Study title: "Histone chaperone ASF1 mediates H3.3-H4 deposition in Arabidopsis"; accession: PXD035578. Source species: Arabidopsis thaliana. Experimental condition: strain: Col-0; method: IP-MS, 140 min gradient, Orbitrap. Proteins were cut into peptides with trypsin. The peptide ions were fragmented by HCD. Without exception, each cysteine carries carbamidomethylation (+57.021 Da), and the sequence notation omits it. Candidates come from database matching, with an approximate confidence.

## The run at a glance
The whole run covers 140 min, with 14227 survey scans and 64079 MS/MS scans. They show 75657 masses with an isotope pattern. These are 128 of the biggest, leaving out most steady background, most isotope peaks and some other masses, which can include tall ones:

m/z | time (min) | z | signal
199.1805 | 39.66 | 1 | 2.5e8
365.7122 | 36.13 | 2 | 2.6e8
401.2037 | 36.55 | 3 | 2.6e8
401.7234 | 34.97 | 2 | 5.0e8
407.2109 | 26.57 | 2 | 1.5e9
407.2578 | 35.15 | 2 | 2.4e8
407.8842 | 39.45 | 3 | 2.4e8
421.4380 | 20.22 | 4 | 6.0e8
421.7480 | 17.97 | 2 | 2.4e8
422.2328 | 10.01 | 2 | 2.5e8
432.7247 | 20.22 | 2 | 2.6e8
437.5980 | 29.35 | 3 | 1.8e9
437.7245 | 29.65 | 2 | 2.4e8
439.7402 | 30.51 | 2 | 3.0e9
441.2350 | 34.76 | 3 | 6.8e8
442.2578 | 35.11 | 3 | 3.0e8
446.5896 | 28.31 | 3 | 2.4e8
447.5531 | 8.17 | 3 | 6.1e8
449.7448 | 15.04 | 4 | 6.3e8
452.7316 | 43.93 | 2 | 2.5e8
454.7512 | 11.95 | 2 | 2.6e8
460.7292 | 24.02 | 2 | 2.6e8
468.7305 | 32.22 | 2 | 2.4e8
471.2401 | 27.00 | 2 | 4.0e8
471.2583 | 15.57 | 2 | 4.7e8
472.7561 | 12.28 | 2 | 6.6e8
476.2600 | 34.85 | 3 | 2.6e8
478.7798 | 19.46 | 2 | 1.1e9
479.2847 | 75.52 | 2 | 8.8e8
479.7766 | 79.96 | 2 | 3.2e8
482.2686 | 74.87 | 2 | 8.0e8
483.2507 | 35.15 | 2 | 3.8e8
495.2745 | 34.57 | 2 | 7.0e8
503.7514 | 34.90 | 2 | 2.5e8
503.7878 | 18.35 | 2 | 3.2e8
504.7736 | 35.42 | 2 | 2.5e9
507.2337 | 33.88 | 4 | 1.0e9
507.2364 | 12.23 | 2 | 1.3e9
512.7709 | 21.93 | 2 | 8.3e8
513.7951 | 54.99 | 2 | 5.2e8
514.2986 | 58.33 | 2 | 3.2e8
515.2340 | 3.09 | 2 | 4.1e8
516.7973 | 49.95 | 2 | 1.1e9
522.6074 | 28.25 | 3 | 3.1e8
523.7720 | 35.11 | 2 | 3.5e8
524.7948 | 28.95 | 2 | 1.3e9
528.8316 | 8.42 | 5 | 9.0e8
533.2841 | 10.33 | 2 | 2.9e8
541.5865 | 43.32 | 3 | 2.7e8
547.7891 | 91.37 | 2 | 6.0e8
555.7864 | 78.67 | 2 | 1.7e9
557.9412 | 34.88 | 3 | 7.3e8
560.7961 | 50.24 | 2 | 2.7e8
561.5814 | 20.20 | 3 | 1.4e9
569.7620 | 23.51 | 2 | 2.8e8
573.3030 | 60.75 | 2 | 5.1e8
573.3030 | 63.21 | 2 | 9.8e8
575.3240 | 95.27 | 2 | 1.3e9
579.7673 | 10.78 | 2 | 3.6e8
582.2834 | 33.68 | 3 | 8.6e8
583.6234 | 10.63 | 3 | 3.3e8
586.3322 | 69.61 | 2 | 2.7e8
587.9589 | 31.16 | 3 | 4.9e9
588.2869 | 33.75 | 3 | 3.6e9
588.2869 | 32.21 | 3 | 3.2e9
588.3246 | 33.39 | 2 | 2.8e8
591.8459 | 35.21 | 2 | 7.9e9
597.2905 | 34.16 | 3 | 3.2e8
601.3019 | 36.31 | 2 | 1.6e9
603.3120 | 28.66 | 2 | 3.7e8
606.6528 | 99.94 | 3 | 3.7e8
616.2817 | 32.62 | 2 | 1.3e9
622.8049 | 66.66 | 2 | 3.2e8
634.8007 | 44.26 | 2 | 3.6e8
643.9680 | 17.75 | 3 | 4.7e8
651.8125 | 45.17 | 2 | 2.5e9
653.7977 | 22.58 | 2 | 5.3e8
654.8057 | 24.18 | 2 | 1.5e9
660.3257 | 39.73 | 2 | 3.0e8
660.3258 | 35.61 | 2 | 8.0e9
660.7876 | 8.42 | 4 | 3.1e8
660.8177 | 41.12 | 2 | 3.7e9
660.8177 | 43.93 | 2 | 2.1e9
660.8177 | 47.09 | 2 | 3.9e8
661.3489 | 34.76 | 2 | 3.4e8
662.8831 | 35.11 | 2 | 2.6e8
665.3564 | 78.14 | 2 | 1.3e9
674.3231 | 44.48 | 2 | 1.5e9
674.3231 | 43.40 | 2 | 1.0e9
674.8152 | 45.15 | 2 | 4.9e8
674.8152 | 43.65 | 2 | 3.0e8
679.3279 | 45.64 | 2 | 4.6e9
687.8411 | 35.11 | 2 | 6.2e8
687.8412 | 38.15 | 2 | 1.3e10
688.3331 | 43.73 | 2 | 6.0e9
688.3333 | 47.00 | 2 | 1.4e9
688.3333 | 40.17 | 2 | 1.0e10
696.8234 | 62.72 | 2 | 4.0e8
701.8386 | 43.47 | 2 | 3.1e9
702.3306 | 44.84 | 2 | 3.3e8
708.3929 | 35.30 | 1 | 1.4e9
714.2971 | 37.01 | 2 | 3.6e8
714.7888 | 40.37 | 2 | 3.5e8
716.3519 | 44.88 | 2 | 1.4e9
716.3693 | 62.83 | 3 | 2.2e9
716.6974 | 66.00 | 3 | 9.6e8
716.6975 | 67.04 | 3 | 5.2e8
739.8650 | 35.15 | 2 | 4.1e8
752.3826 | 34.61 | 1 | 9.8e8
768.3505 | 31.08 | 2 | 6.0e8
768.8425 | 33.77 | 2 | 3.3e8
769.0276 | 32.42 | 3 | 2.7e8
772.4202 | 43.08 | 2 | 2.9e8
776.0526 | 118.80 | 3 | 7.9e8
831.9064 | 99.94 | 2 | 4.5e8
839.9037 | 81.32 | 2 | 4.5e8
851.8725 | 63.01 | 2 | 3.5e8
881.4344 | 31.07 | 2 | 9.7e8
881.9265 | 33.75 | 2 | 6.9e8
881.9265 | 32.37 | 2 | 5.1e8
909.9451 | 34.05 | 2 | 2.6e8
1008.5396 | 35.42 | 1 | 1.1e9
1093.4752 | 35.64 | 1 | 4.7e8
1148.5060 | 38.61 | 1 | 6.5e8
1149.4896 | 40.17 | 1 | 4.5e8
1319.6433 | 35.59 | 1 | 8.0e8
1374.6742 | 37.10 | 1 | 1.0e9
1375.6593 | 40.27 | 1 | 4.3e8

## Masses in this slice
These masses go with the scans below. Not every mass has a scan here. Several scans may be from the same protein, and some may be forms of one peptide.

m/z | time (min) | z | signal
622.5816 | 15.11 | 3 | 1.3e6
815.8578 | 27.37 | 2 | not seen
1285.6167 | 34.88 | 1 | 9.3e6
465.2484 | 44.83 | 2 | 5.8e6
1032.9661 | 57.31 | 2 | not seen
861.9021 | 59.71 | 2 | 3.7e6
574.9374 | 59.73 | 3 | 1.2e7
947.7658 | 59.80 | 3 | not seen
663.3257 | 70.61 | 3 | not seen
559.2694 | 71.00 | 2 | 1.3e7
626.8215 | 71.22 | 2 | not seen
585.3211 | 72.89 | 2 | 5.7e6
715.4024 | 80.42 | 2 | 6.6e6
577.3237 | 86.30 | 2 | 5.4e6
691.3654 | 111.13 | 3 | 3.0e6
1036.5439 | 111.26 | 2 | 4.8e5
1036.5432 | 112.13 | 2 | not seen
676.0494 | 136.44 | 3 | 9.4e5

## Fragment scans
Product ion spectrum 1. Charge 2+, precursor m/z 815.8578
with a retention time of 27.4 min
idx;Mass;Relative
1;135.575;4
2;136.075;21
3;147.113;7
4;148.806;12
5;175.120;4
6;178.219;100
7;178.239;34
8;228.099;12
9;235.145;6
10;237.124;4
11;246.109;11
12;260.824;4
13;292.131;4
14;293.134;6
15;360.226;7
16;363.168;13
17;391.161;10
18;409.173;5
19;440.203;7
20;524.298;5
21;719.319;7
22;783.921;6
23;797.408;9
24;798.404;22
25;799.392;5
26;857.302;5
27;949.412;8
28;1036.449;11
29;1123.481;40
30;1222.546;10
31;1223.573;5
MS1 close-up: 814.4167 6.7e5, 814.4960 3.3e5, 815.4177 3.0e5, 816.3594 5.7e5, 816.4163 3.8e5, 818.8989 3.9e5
Marked peaks: 147.113 y(1); 360.226 y(3); 719.319 y(6); 949.412 y(8); 1036.449 y(9); 1123.481 y(10); 1222.546 y(11); 246.109 b(3); 409.173 b(4); 228.099 b(3)-H2O; 391.161 b(4)-H2O; 136.075 Imm-Y
Best hit: SGTYVSSTEEDDNVK
Probability correct: 99%
Source protein: hypothetical protein (AXX17_At1g53940, A0A384LJA0)

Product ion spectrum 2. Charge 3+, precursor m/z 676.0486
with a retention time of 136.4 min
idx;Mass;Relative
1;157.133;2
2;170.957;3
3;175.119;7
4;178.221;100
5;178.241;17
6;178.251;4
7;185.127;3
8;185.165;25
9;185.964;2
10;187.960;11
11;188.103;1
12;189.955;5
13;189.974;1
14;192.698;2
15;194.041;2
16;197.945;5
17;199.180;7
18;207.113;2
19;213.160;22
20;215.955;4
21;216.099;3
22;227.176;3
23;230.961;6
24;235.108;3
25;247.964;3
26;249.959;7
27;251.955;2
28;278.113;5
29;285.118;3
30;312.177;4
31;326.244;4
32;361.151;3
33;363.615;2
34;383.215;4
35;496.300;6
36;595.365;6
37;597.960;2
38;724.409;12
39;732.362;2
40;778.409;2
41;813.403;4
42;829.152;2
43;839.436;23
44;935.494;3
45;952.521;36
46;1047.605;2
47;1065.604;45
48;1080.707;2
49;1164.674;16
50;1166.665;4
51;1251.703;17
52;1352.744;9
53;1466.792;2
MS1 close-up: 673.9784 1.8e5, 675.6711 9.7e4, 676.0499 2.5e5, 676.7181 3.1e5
Marked peaks: 175.119 y(1); 312.177 y(2); 383.215 y(3); 496.300 y(4); 595.365 y(5); 724.409 y(6); 839.436 y(7); 952.521 y(8); 1065.604 y(9); 1164.674 y(10); 1251.703 y(11); 1352.744 y(12); 1466.792 y(13); 213.160 b(2); 326.244 b(3); 935.494 y(8)-NH3; 185.165 a(2); 157.133 internal-IA-CO; 185.127 internal-IA; 188.103 internal-NT-CO; 199.180 internal-LI-CO; 207.113 internal-AY-CO; 216.099 internal-NT; 227.176 internal-LI; 235.108 internal-AY; 278.113 internal-YN
Best hit: VLIAYNTSVIIDEVLAHR
Probability correct: 99%
Source protein: hypothetical protein (AXX17_At1g53940, A0A384LJA0)

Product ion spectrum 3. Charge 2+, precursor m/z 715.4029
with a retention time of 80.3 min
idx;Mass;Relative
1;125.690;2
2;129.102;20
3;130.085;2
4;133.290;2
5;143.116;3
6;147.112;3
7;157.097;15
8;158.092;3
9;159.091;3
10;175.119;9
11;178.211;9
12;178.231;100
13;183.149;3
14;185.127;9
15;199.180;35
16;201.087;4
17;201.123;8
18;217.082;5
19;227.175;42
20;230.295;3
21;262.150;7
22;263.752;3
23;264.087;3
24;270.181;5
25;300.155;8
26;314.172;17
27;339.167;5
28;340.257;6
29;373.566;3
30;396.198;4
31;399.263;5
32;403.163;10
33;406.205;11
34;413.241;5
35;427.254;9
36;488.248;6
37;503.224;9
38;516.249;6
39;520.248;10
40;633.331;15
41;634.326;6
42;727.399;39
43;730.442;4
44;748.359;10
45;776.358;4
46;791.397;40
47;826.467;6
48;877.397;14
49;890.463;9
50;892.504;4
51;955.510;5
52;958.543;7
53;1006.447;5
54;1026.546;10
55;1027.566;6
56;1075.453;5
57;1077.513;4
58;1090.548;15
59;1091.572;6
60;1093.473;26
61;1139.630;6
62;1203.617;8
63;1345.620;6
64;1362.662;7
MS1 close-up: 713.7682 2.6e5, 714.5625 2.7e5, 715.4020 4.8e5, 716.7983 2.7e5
Marked peaks: 147.112 y(1); 791.397 y(7); 396.198 y(7) 2+; 890.463 y(8); 1090.548 y(10); 1203.617 y(11); 227.175 b(2); 340.257 b(3); 129.102 y(1)-H2O; 130.085 y(1)-NH3; 339.167 y(6)-NH3 2+; 727.399 y(7)-CH4SO; 826.467 y(8)-CH4SO; 955.510 y(9)-CH4SO; 1026.546 y(10)-CH4SO; 1139.630 y(11)-CH4SO; 199.180 a(2); 300.155 internal-AEV; 314.172 internal-IAE; 403.163 internal-PSM[Oxidation]A; 413.241 internal-IAEV; 427.254 internal-LIAE; 516.249 internal-PSM[Oxidation]AI
Best hit: ILIAEVPSM[Oxidation]AIEK
Probability correct: 90%
Source protein: hypothetical protein (AXX17_At1g53940, A0A384LJA0)

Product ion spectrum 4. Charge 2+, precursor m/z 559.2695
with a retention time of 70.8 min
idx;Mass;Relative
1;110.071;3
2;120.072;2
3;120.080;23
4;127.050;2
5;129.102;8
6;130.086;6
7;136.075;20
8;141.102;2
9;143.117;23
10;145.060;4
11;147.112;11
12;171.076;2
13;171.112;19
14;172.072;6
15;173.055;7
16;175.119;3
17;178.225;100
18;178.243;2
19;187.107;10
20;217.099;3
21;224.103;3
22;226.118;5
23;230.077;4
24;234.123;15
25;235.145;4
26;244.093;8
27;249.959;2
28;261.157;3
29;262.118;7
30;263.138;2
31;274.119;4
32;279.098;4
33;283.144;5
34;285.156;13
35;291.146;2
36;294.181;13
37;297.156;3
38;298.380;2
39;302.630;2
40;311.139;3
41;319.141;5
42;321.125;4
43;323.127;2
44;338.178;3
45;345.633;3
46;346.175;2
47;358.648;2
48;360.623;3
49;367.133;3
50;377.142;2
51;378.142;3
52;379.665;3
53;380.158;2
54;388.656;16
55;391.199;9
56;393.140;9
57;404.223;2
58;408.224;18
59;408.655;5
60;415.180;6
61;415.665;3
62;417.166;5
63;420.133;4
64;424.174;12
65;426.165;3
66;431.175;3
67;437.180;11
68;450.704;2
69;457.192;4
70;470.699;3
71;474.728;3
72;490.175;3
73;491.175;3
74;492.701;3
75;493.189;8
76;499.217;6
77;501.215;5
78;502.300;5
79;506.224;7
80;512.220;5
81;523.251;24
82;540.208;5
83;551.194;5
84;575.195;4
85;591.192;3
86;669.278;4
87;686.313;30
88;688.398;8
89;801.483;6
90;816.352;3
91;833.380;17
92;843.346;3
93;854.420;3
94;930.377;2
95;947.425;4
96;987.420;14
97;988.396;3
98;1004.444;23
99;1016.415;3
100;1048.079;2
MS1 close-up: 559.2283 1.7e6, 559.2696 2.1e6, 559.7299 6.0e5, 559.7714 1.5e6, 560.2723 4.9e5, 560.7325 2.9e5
Marked peaks: 147.112 y(1); 294.181 y(2); 408.224 y(3); 523.251 y(4); 686.313 y(5); 833.380 y(6); 947.425 y(7); 1004.444 y(8); 171.112 b(2); 285.156 b(3); 129.102 y(1)-H2O; 130.086 y(1)-NH3; 391.199 y(3)-NH3; 506.224 y(4)-NH3; 816.352 y(6)-NH3; 987.420 y(8)-NH3; 143.117 a(2); 319.141 internal-GNF; 377.142 internal-DNF; 393.140 internal-YDN; 426.165 internal-FYD; 540.208 internal-NFYD; 120.080 Imm-F; 136.075 Imm-Y
Best hit: LGNFYDNFK
Probability correct: 99%
Source protein: hypothetical protein (AXX17_At1g53940, A0A384LJA0)

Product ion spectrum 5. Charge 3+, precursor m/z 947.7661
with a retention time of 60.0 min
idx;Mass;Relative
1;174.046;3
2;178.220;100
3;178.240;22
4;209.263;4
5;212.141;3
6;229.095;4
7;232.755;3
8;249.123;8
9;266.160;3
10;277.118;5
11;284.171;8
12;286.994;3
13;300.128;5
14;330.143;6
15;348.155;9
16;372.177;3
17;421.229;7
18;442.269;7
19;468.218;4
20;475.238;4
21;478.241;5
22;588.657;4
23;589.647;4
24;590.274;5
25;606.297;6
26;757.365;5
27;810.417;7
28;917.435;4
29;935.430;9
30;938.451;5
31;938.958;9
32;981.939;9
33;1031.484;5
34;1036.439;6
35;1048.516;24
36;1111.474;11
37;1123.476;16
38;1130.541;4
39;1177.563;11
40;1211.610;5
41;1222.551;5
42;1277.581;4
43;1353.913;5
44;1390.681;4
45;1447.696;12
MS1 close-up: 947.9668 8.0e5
Relative to scan 1, the neutral mass is about 1210.58 Da heavier. The peaks in common include scan 1's y(9), y(10) and y(11).
Marked peaks: 590.274 y(5); 1036.439 y(9); 1123.476 y(10); 1222.551 y(11); 229.095 b(2); 300.128 b(3); 468.218 b(5); 935.430 b(10); 1048.516 b(11); 606.297 b(12) 2+; 917.435 b(10)-H2O; 1031.484 b(11)-NH3; 478.241 internal-PAHTA
Best hit: NNAPAHTASAIYSGTYVSSTEEDDNVK
Probability correct: 90%
Source protein: hypothetical protein (AXX17_At1g53940, A0A384LJA0)

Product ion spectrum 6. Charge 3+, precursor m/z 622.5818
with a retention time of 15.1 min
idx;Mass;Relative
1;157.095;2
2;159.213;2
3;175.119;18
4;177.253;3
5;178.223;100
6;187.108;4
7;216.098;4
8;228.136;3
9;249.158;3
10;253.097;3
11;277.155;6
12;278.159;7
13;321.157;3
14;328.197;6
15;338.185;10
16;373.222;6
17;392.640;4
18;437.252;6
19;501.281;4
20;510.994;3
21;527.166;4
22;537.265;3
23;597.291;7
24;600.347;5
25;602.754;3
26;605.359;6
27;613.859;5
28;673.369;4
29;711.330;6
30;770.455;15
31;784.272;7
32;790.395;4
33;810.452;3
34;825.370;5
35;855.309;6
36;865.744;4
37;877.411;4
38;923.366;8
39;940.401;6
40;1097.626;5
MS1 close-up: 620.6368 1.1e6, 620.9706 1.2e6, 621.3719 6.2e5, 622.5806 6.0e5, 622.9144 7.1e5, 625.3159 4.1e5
Marked peaks: 175.119 y(1); 338.185 y(2); 437.252 y(3); 597.291 y(4); 711.330 y(5); 825.370 y(6); 940.401 y(7); 527.166 b(4); 784.272 b(6); 392.640 b(6) 2+; 855.309 b(7); 321.157 y(2)-NH3; 923.366 y(7)-NH3
Best hit: NCDHQEAADNNCVYR
Probability correct: 99%
Source protein: DNA-directed RNA polymerases II, IV and V subunit 9B (NRPB9B, Q8L5V0)

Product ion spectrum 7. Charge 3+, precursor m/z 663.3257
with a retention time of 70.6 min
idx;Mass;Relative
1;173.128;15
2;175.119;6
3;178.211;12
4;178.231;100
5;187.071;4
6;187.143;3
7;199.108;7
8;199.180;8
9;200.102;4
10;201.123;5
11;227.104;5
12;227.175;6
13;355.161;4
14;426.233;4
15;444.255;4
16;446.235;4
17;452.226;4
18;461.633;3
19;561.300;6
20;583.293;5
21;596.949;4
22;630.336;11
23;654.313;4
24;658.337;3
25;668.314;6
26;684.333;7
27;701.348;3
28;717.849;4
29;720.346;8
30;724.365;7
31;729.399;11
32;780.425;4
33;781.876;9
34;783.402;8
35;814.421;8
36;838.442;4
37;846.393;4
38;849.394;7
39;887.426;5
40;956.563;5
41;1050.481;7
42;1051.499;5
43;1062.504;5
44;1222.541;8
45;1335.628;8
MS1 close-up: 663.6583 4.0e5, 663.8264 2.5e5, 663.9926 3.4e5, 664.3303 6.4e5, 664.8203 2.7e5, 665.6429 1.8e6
Marked peaks: nothing assigned
Best hit: unassigned
Several fragments fit a peptide of similar m/z: SIPEGAVICNVEHHVGDR/3 at m/z 663.66, with 175.119 y(1); 201.123 b(2); 446.235 y(4); 583.293 y(5); 849.394 y(7); 1062.504 y(9); 1222.541 y(10); 1335.628 y(11)

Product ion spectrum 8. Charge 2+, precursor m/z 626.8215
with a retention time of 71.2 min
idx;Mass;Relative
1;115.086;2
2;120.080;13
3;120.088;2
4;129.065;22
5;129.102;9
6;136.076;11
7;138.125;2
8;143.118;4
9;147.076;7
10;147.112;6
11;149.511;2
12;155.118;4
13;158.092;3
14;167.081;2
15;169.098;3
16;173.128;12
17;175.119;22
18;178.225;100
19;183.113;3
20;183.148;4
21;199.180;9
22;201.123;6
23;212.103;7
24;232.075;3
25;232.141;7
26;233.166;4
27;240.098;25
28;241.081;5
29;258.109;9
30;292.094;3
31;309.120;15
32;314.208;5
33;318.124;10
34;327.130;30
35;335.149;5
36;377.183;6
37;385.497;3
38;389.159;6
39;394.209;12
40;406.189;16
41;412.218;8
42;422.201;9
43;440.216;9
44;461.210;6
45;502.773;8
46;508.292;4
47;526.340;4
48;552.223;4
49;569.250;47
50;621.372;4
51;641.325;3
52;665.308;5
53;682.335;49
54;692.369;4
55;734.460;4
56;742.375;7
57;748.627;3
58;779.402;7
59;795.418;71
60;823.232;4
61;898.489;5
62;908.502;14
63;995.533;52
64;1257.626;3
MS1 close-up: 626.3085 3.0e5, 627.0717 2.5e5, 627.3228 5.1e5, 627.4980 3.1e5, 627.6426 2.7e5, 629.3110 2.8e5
Marked peaks: 175.119 y(1); 335.149 y(2); 406.189 y(3); 569.250 y(4); 682.335 y(5); 795.418 y(6); 908.502 y(7); 995.533 y(8); 258.109 b(2); 158.092 y(1)-NH3; 318.124 y(2)-NH3; 389.159 y(3)-NH3; 552.223 y(4)-NH3; 665.308 y(5)-NH3; 240.098 b(2)-H2O; 241.081 b(2)-NH3; 327.130 b(3)-H2O; 440.216 b(4)-H2O; 173.128 internal-SI-CO; 183.113 internal-SI-H2O; 201.123 internal-SI; 232.075 internal-AC; 314.208 internal-SIL; 136.076 Imm-Y
Best hit: EQSILLYACR
Probability correct: 99%
Source protein: DNA-directed RNA polymerases II, IV and V subunit 9B (NRPB9B, Q8L5V0)

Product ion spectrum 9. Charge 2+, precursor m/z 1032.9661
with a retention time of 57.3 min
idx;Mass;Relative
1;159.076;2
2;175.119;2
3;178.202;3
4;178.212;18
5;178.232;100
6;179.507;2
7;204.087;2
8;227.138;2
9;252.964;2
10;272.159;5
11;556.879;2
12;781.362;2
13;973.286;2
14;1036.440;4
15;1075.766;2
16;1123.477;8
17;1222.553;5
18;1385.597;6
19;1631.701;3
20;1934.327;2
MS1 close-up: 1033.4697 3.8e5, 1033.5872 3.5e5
Compared with scan 1, this peptide measures about 434.22 Da heavier. The peaks in common include scan 1's y(9), y(10) and y(11).
Marked peaks: 1036.440 y(9); 1123.477 y(10); 1222.553 y(11); 1385.597 y(12); 159.076 b(2); 272.159 b(3)
Best hit: SAIYSGTYVSSTEEDDNVK
Probability correct: 90%
Source protein: hypothetical protein (AXX17_At1g53940, A0A384LJA0)

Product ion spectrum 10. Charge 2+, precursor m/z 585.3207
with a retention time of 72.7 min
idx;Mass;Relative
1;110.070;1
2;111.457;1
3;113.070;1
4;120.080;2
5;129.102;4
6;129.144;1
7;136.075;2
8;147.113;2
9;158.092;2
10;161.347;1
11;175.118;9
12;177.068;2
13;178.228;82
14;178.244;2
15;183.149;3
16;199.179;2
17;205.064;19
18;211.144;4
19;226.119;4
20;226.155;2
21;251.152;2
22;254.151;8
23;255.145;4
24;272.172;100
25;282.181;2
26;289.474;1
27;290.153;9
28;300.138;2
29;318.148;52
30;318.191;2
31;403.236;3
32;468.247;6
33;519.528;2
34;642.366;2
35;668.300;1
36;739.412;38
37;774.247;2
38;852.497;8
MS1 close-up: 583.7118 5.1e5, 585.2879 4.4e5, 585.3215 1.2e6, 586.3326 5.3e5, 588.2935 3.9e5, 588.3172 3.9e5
Marked peaks: 175.118 y(1); 272.172 y(2); 642.366 y(6); 739.412 y(7); 852.497 y(8); 205.064 b(2); 318.148 b(3); 158.092 y(1)-NH3; 255.145 y(2)-NH3; 254.151 b(3)-CH4SO; 300.138 b(3)-H2O; 177.068 a(2); 290.153 a(3); 183.149 internal-IP-CO; 211.144 internal-IP; 282.181 internal-PIA; 468.247 internal-PIAAD
Best hit: M[Oxidation]GLIPIAADPR
Probability correct: 99%
Source protein: hypothetical protein (AXX17_At1g53940, A0A384LJA0)

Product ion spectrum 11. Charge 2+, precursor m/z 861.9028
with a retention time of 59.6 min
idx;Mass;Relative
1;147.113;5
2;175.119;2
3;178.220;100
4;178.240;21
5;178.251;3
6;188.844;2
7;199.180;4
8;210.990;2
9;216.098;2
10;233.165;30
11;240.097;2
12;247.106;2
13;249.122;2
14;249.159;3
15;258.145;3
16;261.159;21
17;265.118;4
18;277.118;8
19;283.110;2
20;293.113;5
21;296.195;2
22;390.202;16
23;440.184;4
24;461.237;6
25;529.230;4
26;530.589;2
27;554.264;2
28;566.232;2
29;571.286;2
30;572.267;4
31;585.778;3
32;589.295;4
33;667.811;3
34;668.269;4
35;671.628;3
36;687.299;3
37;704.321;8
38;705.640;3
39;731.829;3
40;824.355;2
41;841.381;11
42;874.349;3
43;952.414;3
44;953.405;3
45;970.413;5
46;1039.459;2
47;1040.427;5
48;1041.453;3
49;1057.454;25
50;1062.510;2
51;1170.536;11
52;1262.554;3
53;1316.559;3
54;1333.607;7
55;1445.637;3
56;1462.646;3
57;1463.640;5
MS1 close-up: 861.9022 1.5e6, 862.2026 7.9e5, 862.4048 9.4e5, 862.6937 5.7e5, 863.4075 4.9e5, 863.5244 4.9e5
Marked peaks: 147.113 y(1); 461.237 y(4); 589.295 y(5); 704.321 y(6); 841.381 y(7); 1057.454 y(9); 529.230 y(9) 2+; 1170.536 y(10); 585.778 y(10) 2+; 1462.646 y(12); 731.829 y(12) 2+; 261.159 b(2); 390.202 b(3); 1333.607 b(11); 258.145 y(2)-H2O; 571.286 y(5)-H2O; 572.267 y(5)-NH3; 687.299 y(6)-NH3; 824.355 y(7)-NH3; 952.414 y(8)-H2O; 1040.427 y(9)-NH3; 233.165 a(2); 249.122 internal-FE-CO; 265.118 internal-EY-CO; 277.118 internal-FE; 293.113 internal-EY; 440.184 internal-FEY; 1463.640 y(12) isotope
Best hit: LFEYLSEHDQANEK
Probability correct: 99%
Source protein: hypothetical protein (AXX17_At1g53940, A0A384LJA0)

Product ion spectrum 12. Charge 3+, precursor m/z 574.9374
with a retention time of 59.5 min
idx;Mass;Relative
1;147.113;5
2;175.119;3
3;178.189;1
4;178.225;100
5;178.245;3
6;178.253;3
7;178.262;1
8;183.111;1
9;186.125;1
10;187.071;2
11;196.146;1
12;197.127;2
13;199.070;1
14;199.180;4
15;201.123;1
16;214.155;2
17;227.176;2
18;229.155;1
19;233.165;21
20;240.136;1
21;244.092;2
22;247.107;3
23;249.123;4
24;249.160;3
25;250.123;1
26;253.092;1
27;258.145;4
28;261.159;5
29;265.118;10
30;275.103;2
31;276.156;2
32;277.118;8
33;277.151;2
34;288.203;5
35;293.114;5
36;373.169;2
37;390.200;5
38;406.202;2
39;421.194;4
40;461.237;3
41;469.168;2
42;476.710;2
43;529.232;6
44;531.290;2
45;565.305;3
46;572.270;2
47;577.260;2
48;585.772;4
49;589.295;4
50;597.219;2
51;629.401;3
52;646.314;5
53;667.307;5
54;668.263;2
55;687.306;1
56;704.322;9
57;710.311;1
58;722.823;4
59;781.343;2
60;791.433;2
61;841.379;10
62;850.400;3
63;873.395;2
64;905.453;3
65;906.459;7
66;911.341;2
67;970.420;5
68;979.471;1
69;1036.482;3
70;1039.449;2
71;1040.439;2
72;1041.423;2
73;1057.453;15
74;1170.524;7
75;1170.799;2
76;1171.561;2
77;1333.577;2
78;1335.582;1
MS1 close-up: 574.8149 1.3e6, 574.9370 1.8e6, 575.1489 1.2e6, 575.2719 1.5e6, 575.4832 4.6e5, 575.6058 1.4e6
The same neutral mass as scan 11, in a different charge state and at about the same time. Shared peaks include scan 11's y(4), y(5), y(6), y(7), y(9), y(9) 2+, y(10) and y(10) 2+.
Marked peaks: 147.113 y(1); 276.156 y(2); 461.237 y(4); 589.295 y(5); 704.322 y(6); 841.379 y(7); 421.194 y(7) 2+; 970.420 y(8); 1057.453 y(9); 529.232 y(9) 2+; 1170.524 y(10); 585.772 y(10) 2+; 261.159 b(2); 390.200 b(3); 667.307 b(11) 2+; 258.145 y(2)-H2O; 373.169 y(3)-NH3; 572.270 y(5)-NH3; 687.306 y(6)-NH3; 476.710 y(8)-H2O 2+; 1039.449 y(9)-H2O; 1040.439 y(9)-NH3; 577.260 y(10)-NH3 2+; 722.823 y(12)-H2O 2+; 233.165 a(2); 469.168 internal-SEHD
Best hit: LFEYLSEHDQANEK
Probability correct: 99%
Source protein: hypothetical protein (AXX17_At1g53940, A0A384LJA0)

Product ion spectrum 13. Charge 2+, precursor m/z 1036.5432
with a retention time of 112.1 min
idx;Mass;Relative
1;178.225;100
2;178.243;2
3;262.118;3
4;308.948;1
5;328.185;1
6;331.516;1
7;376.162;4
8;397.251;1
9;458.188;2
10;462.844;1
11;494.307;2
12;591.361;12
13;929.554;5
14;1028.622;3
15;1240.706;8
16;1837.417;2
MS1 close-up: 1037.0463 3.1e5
Marked peaks: 397.251 y(3); 494.307 y(4); 591.361 y(5); 929.554 y(9); 1028.622 y(10); 1240.706 y(12); 262.118 b(2); 376.162 b(3); 458.188 internal-NIDD
Best hit: NFNIDDLPDVPAGLPPHLK
Probability correct: 90%
Source protein: hypothetical protein (AXX17_At1g53940, A0A384LJA0)

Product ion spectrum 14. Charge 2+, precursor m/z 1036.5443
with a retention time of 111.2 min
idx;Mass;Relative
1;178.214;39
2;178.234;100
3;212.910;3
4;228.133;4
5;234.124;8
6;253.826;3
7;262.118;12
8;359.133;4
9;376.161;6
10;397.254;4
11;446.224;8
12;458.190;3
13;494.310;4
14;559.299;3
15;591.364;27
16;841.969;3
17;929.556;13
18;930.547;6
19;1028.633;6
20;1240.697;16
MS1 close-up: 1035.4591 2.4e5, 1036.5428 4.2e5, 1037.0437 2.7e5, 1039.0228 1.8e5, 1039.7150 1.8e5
The same precursor as scan 13. Recurring here: scan 13's b(2), b(3), y(3), y(4), y(5), y(9), y(10) and y(12).
Marked peaks: 397.254 y(3); 494.310 y(4); 591.364 y(5); 929.556 y(9); 1028.633 y(10); 1240.697 y(12); 262.118 b(2); 376.161 b(3); 359.133 b(3)-NH3; 234.124 a(2); 458.190 internal-NIDD
Best hit: NFNIDDLPDVPAGLPPHLK
Probability correct: 90%
Source protein: hypothetical protein (AXX17_At1g53940, A0A384LJA0)

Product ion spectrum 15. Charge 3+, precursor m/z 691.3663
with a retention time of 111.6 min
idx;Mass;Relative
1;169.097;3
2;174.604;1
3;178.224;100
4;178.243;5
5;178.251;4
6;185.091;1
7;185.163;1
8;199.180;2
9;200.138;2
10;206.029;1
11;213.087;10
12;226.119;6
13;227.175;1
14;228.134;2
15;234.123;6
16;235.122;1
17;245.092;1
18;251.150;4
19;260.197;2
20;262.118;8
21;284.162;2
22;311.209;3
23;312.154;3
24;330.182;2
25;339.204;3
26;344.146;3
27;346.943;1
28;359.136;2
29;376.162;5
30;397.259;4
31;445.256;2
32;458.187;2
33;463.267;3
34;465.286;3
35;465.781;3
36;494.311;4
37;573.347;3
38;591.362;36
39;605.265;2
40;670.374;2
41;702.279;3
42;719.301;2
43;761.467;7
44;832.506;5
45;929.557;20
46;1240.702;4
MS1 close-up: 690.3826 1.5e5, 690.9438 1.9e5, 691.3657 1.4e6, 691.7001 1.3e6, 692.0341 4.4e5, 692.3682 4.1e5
The same neutral mass as scan 14, at another charge and at about the same time. Shared peaks include scan 14's b(2), b(3), y(3), y(4), y(5), y(9) and y(12).
Marked peaks: 260.197 y(2); 397.259 y(3); 494.311 y(4); 591.362 y(5); 761.467 y(7); 832.506 y(8); 929.557 y(9); 465.286 y(9) 2+; 1240.702 y(12); 262.118 b(2); 376.162 b(3); 719.301 b(6); 245.092 b(2)-NH3; 359.136 b(3)-NH3; 702.279 b(6)-NH3; 234.123 a(2); 226.119 internal-PAG; 312.154 internal-PDV; 339.204 internal-PAGL; 344.146 internal-IDD; 445.256 internal-LPPH; 458.187 internal-NIDD
Best hit: NFNIDDLPDVPAGLPPHLK
Probability correct: 99%
Source protein: hypothetical protein (AXX17_At1g53940, A0A384LJA0)

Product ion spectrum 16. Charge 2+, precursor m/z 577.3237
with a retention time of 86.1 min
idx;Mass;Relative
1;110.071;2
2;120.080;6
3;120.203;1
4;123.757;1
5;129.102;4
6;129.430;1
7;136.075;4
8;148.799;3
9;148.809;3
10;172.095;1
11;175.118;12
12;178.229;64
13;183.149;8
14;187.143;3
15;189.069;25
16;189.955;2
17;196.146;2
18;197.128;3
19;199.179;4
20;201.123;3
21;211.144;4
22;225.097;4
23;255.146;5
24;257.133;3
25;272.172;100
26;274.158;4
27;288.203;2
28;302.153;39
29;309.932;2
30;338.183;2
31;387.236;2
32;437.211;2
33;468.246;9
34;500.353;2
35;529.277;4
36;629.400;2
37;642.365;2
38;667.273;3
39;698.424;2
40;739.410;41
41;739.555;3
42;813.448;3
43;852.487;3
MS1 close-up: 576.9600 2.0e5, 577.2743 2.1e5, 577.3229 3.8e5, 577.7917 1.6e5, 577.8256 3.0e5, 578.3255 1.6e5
Against scan 10, the neutral mass is about 15.99 Da lighter. Shared peaks include scan 10's y(1), y(2), y(6), y(7) and y(8). Moved by the same mass: that scan's b(2) to 189.069, b(3) to 302.153.
Marked peaks: 175.118 y(1); 272.172 y(2); 529.277 y(5); 642.365 y(6); 739.410 y(7); 852.487 y(8); 189.069 b(2); 302.153 b(3); 255.146 y(2)-NH3; 274.158 a(3); 183.149 internal-IP-CO; 211.144 internal-IP; 468.246 internal-PIAAD
Best hit: MGLIPIAADPR
Probability correct: 99%
Source protein: hypothetical protein (AXX17_At1g53940, A0A384LJA0)

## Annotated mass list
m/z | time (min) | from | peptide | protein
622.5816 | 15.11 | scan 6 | NCDHQEAADNNCVYR | NRPB9B
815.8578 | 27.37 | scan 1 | SGTYVSSTEEDDNVK | hypothetical protein (A0A384LJA0)
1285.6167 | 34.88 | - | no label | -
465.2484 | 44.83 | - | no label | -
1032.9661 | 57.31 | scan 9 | SAIYSGTYVSSTEEDDNVK | hypothetical protein (A0A384LJA0)
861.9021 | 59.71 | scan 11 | LFEYLSEHDQANEK | hypothetical protein (A0A384LJA0)
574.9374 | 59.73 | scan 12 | LFEYLSEHDQANEK | hypothetical protein (A0A384LJA0)
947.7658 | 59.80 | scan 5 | NNAPAHTASAIYSGTYVSSTEEDDNVK | hypothetical protein (A0A384LJA0)
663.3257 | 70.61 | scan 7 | no label | -
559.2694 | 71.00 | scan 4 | LGNFYDNFK | hypothetical protein (A0A384LJA0)
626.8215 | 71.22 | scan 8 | EQSILLYACR | NRPB9B
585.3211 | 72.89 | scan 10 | M[Oxidation]GLIPIAADPR | hypothetical protein (A0A384LJA0)
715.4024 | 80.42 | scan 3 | ILIAEVPSM[Oxidation]AIEK | hypothetical protein (A0A384LJA0)
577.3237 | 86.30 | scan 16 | MGLIPIAADPR | hypothetical protein (A0A384LJA0)
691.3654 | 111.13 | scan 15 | NFNIDDLPDVPAGLPPHLK | hypothetical protein (A0A384LJA0)
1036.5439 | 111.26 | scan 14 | NFNIDDLPDVPAGLPPHLK | hypothetical protein (A0A384LJA0)
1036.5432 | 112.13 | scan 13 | NFNIDDLPDVPAGLPPHLK | hypothetical protein (A0A384LJA0)
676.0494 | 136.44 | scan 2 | VLIAYNTSVIIDEVLAHR | hypothetical protein (A0A384LJA0)

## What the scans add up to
- Scans 1, 2, 3, 4, 5, 9, 10, 11, 12, 13, 14, 15 and 16: 9 peptides of hypothetical protein (AXX17_At1g53940, A0A384LJA0). These scans cover residues 12-30, 40-75 and 104-159 of its 375 residues.
- Scans 6 and 8: 2 peptides of DNA-directed RNA polymerases II, IV and V subunit 9B (NRPB9B, Q8L5V0). These scans cover residues 21-45 of its 114 residues.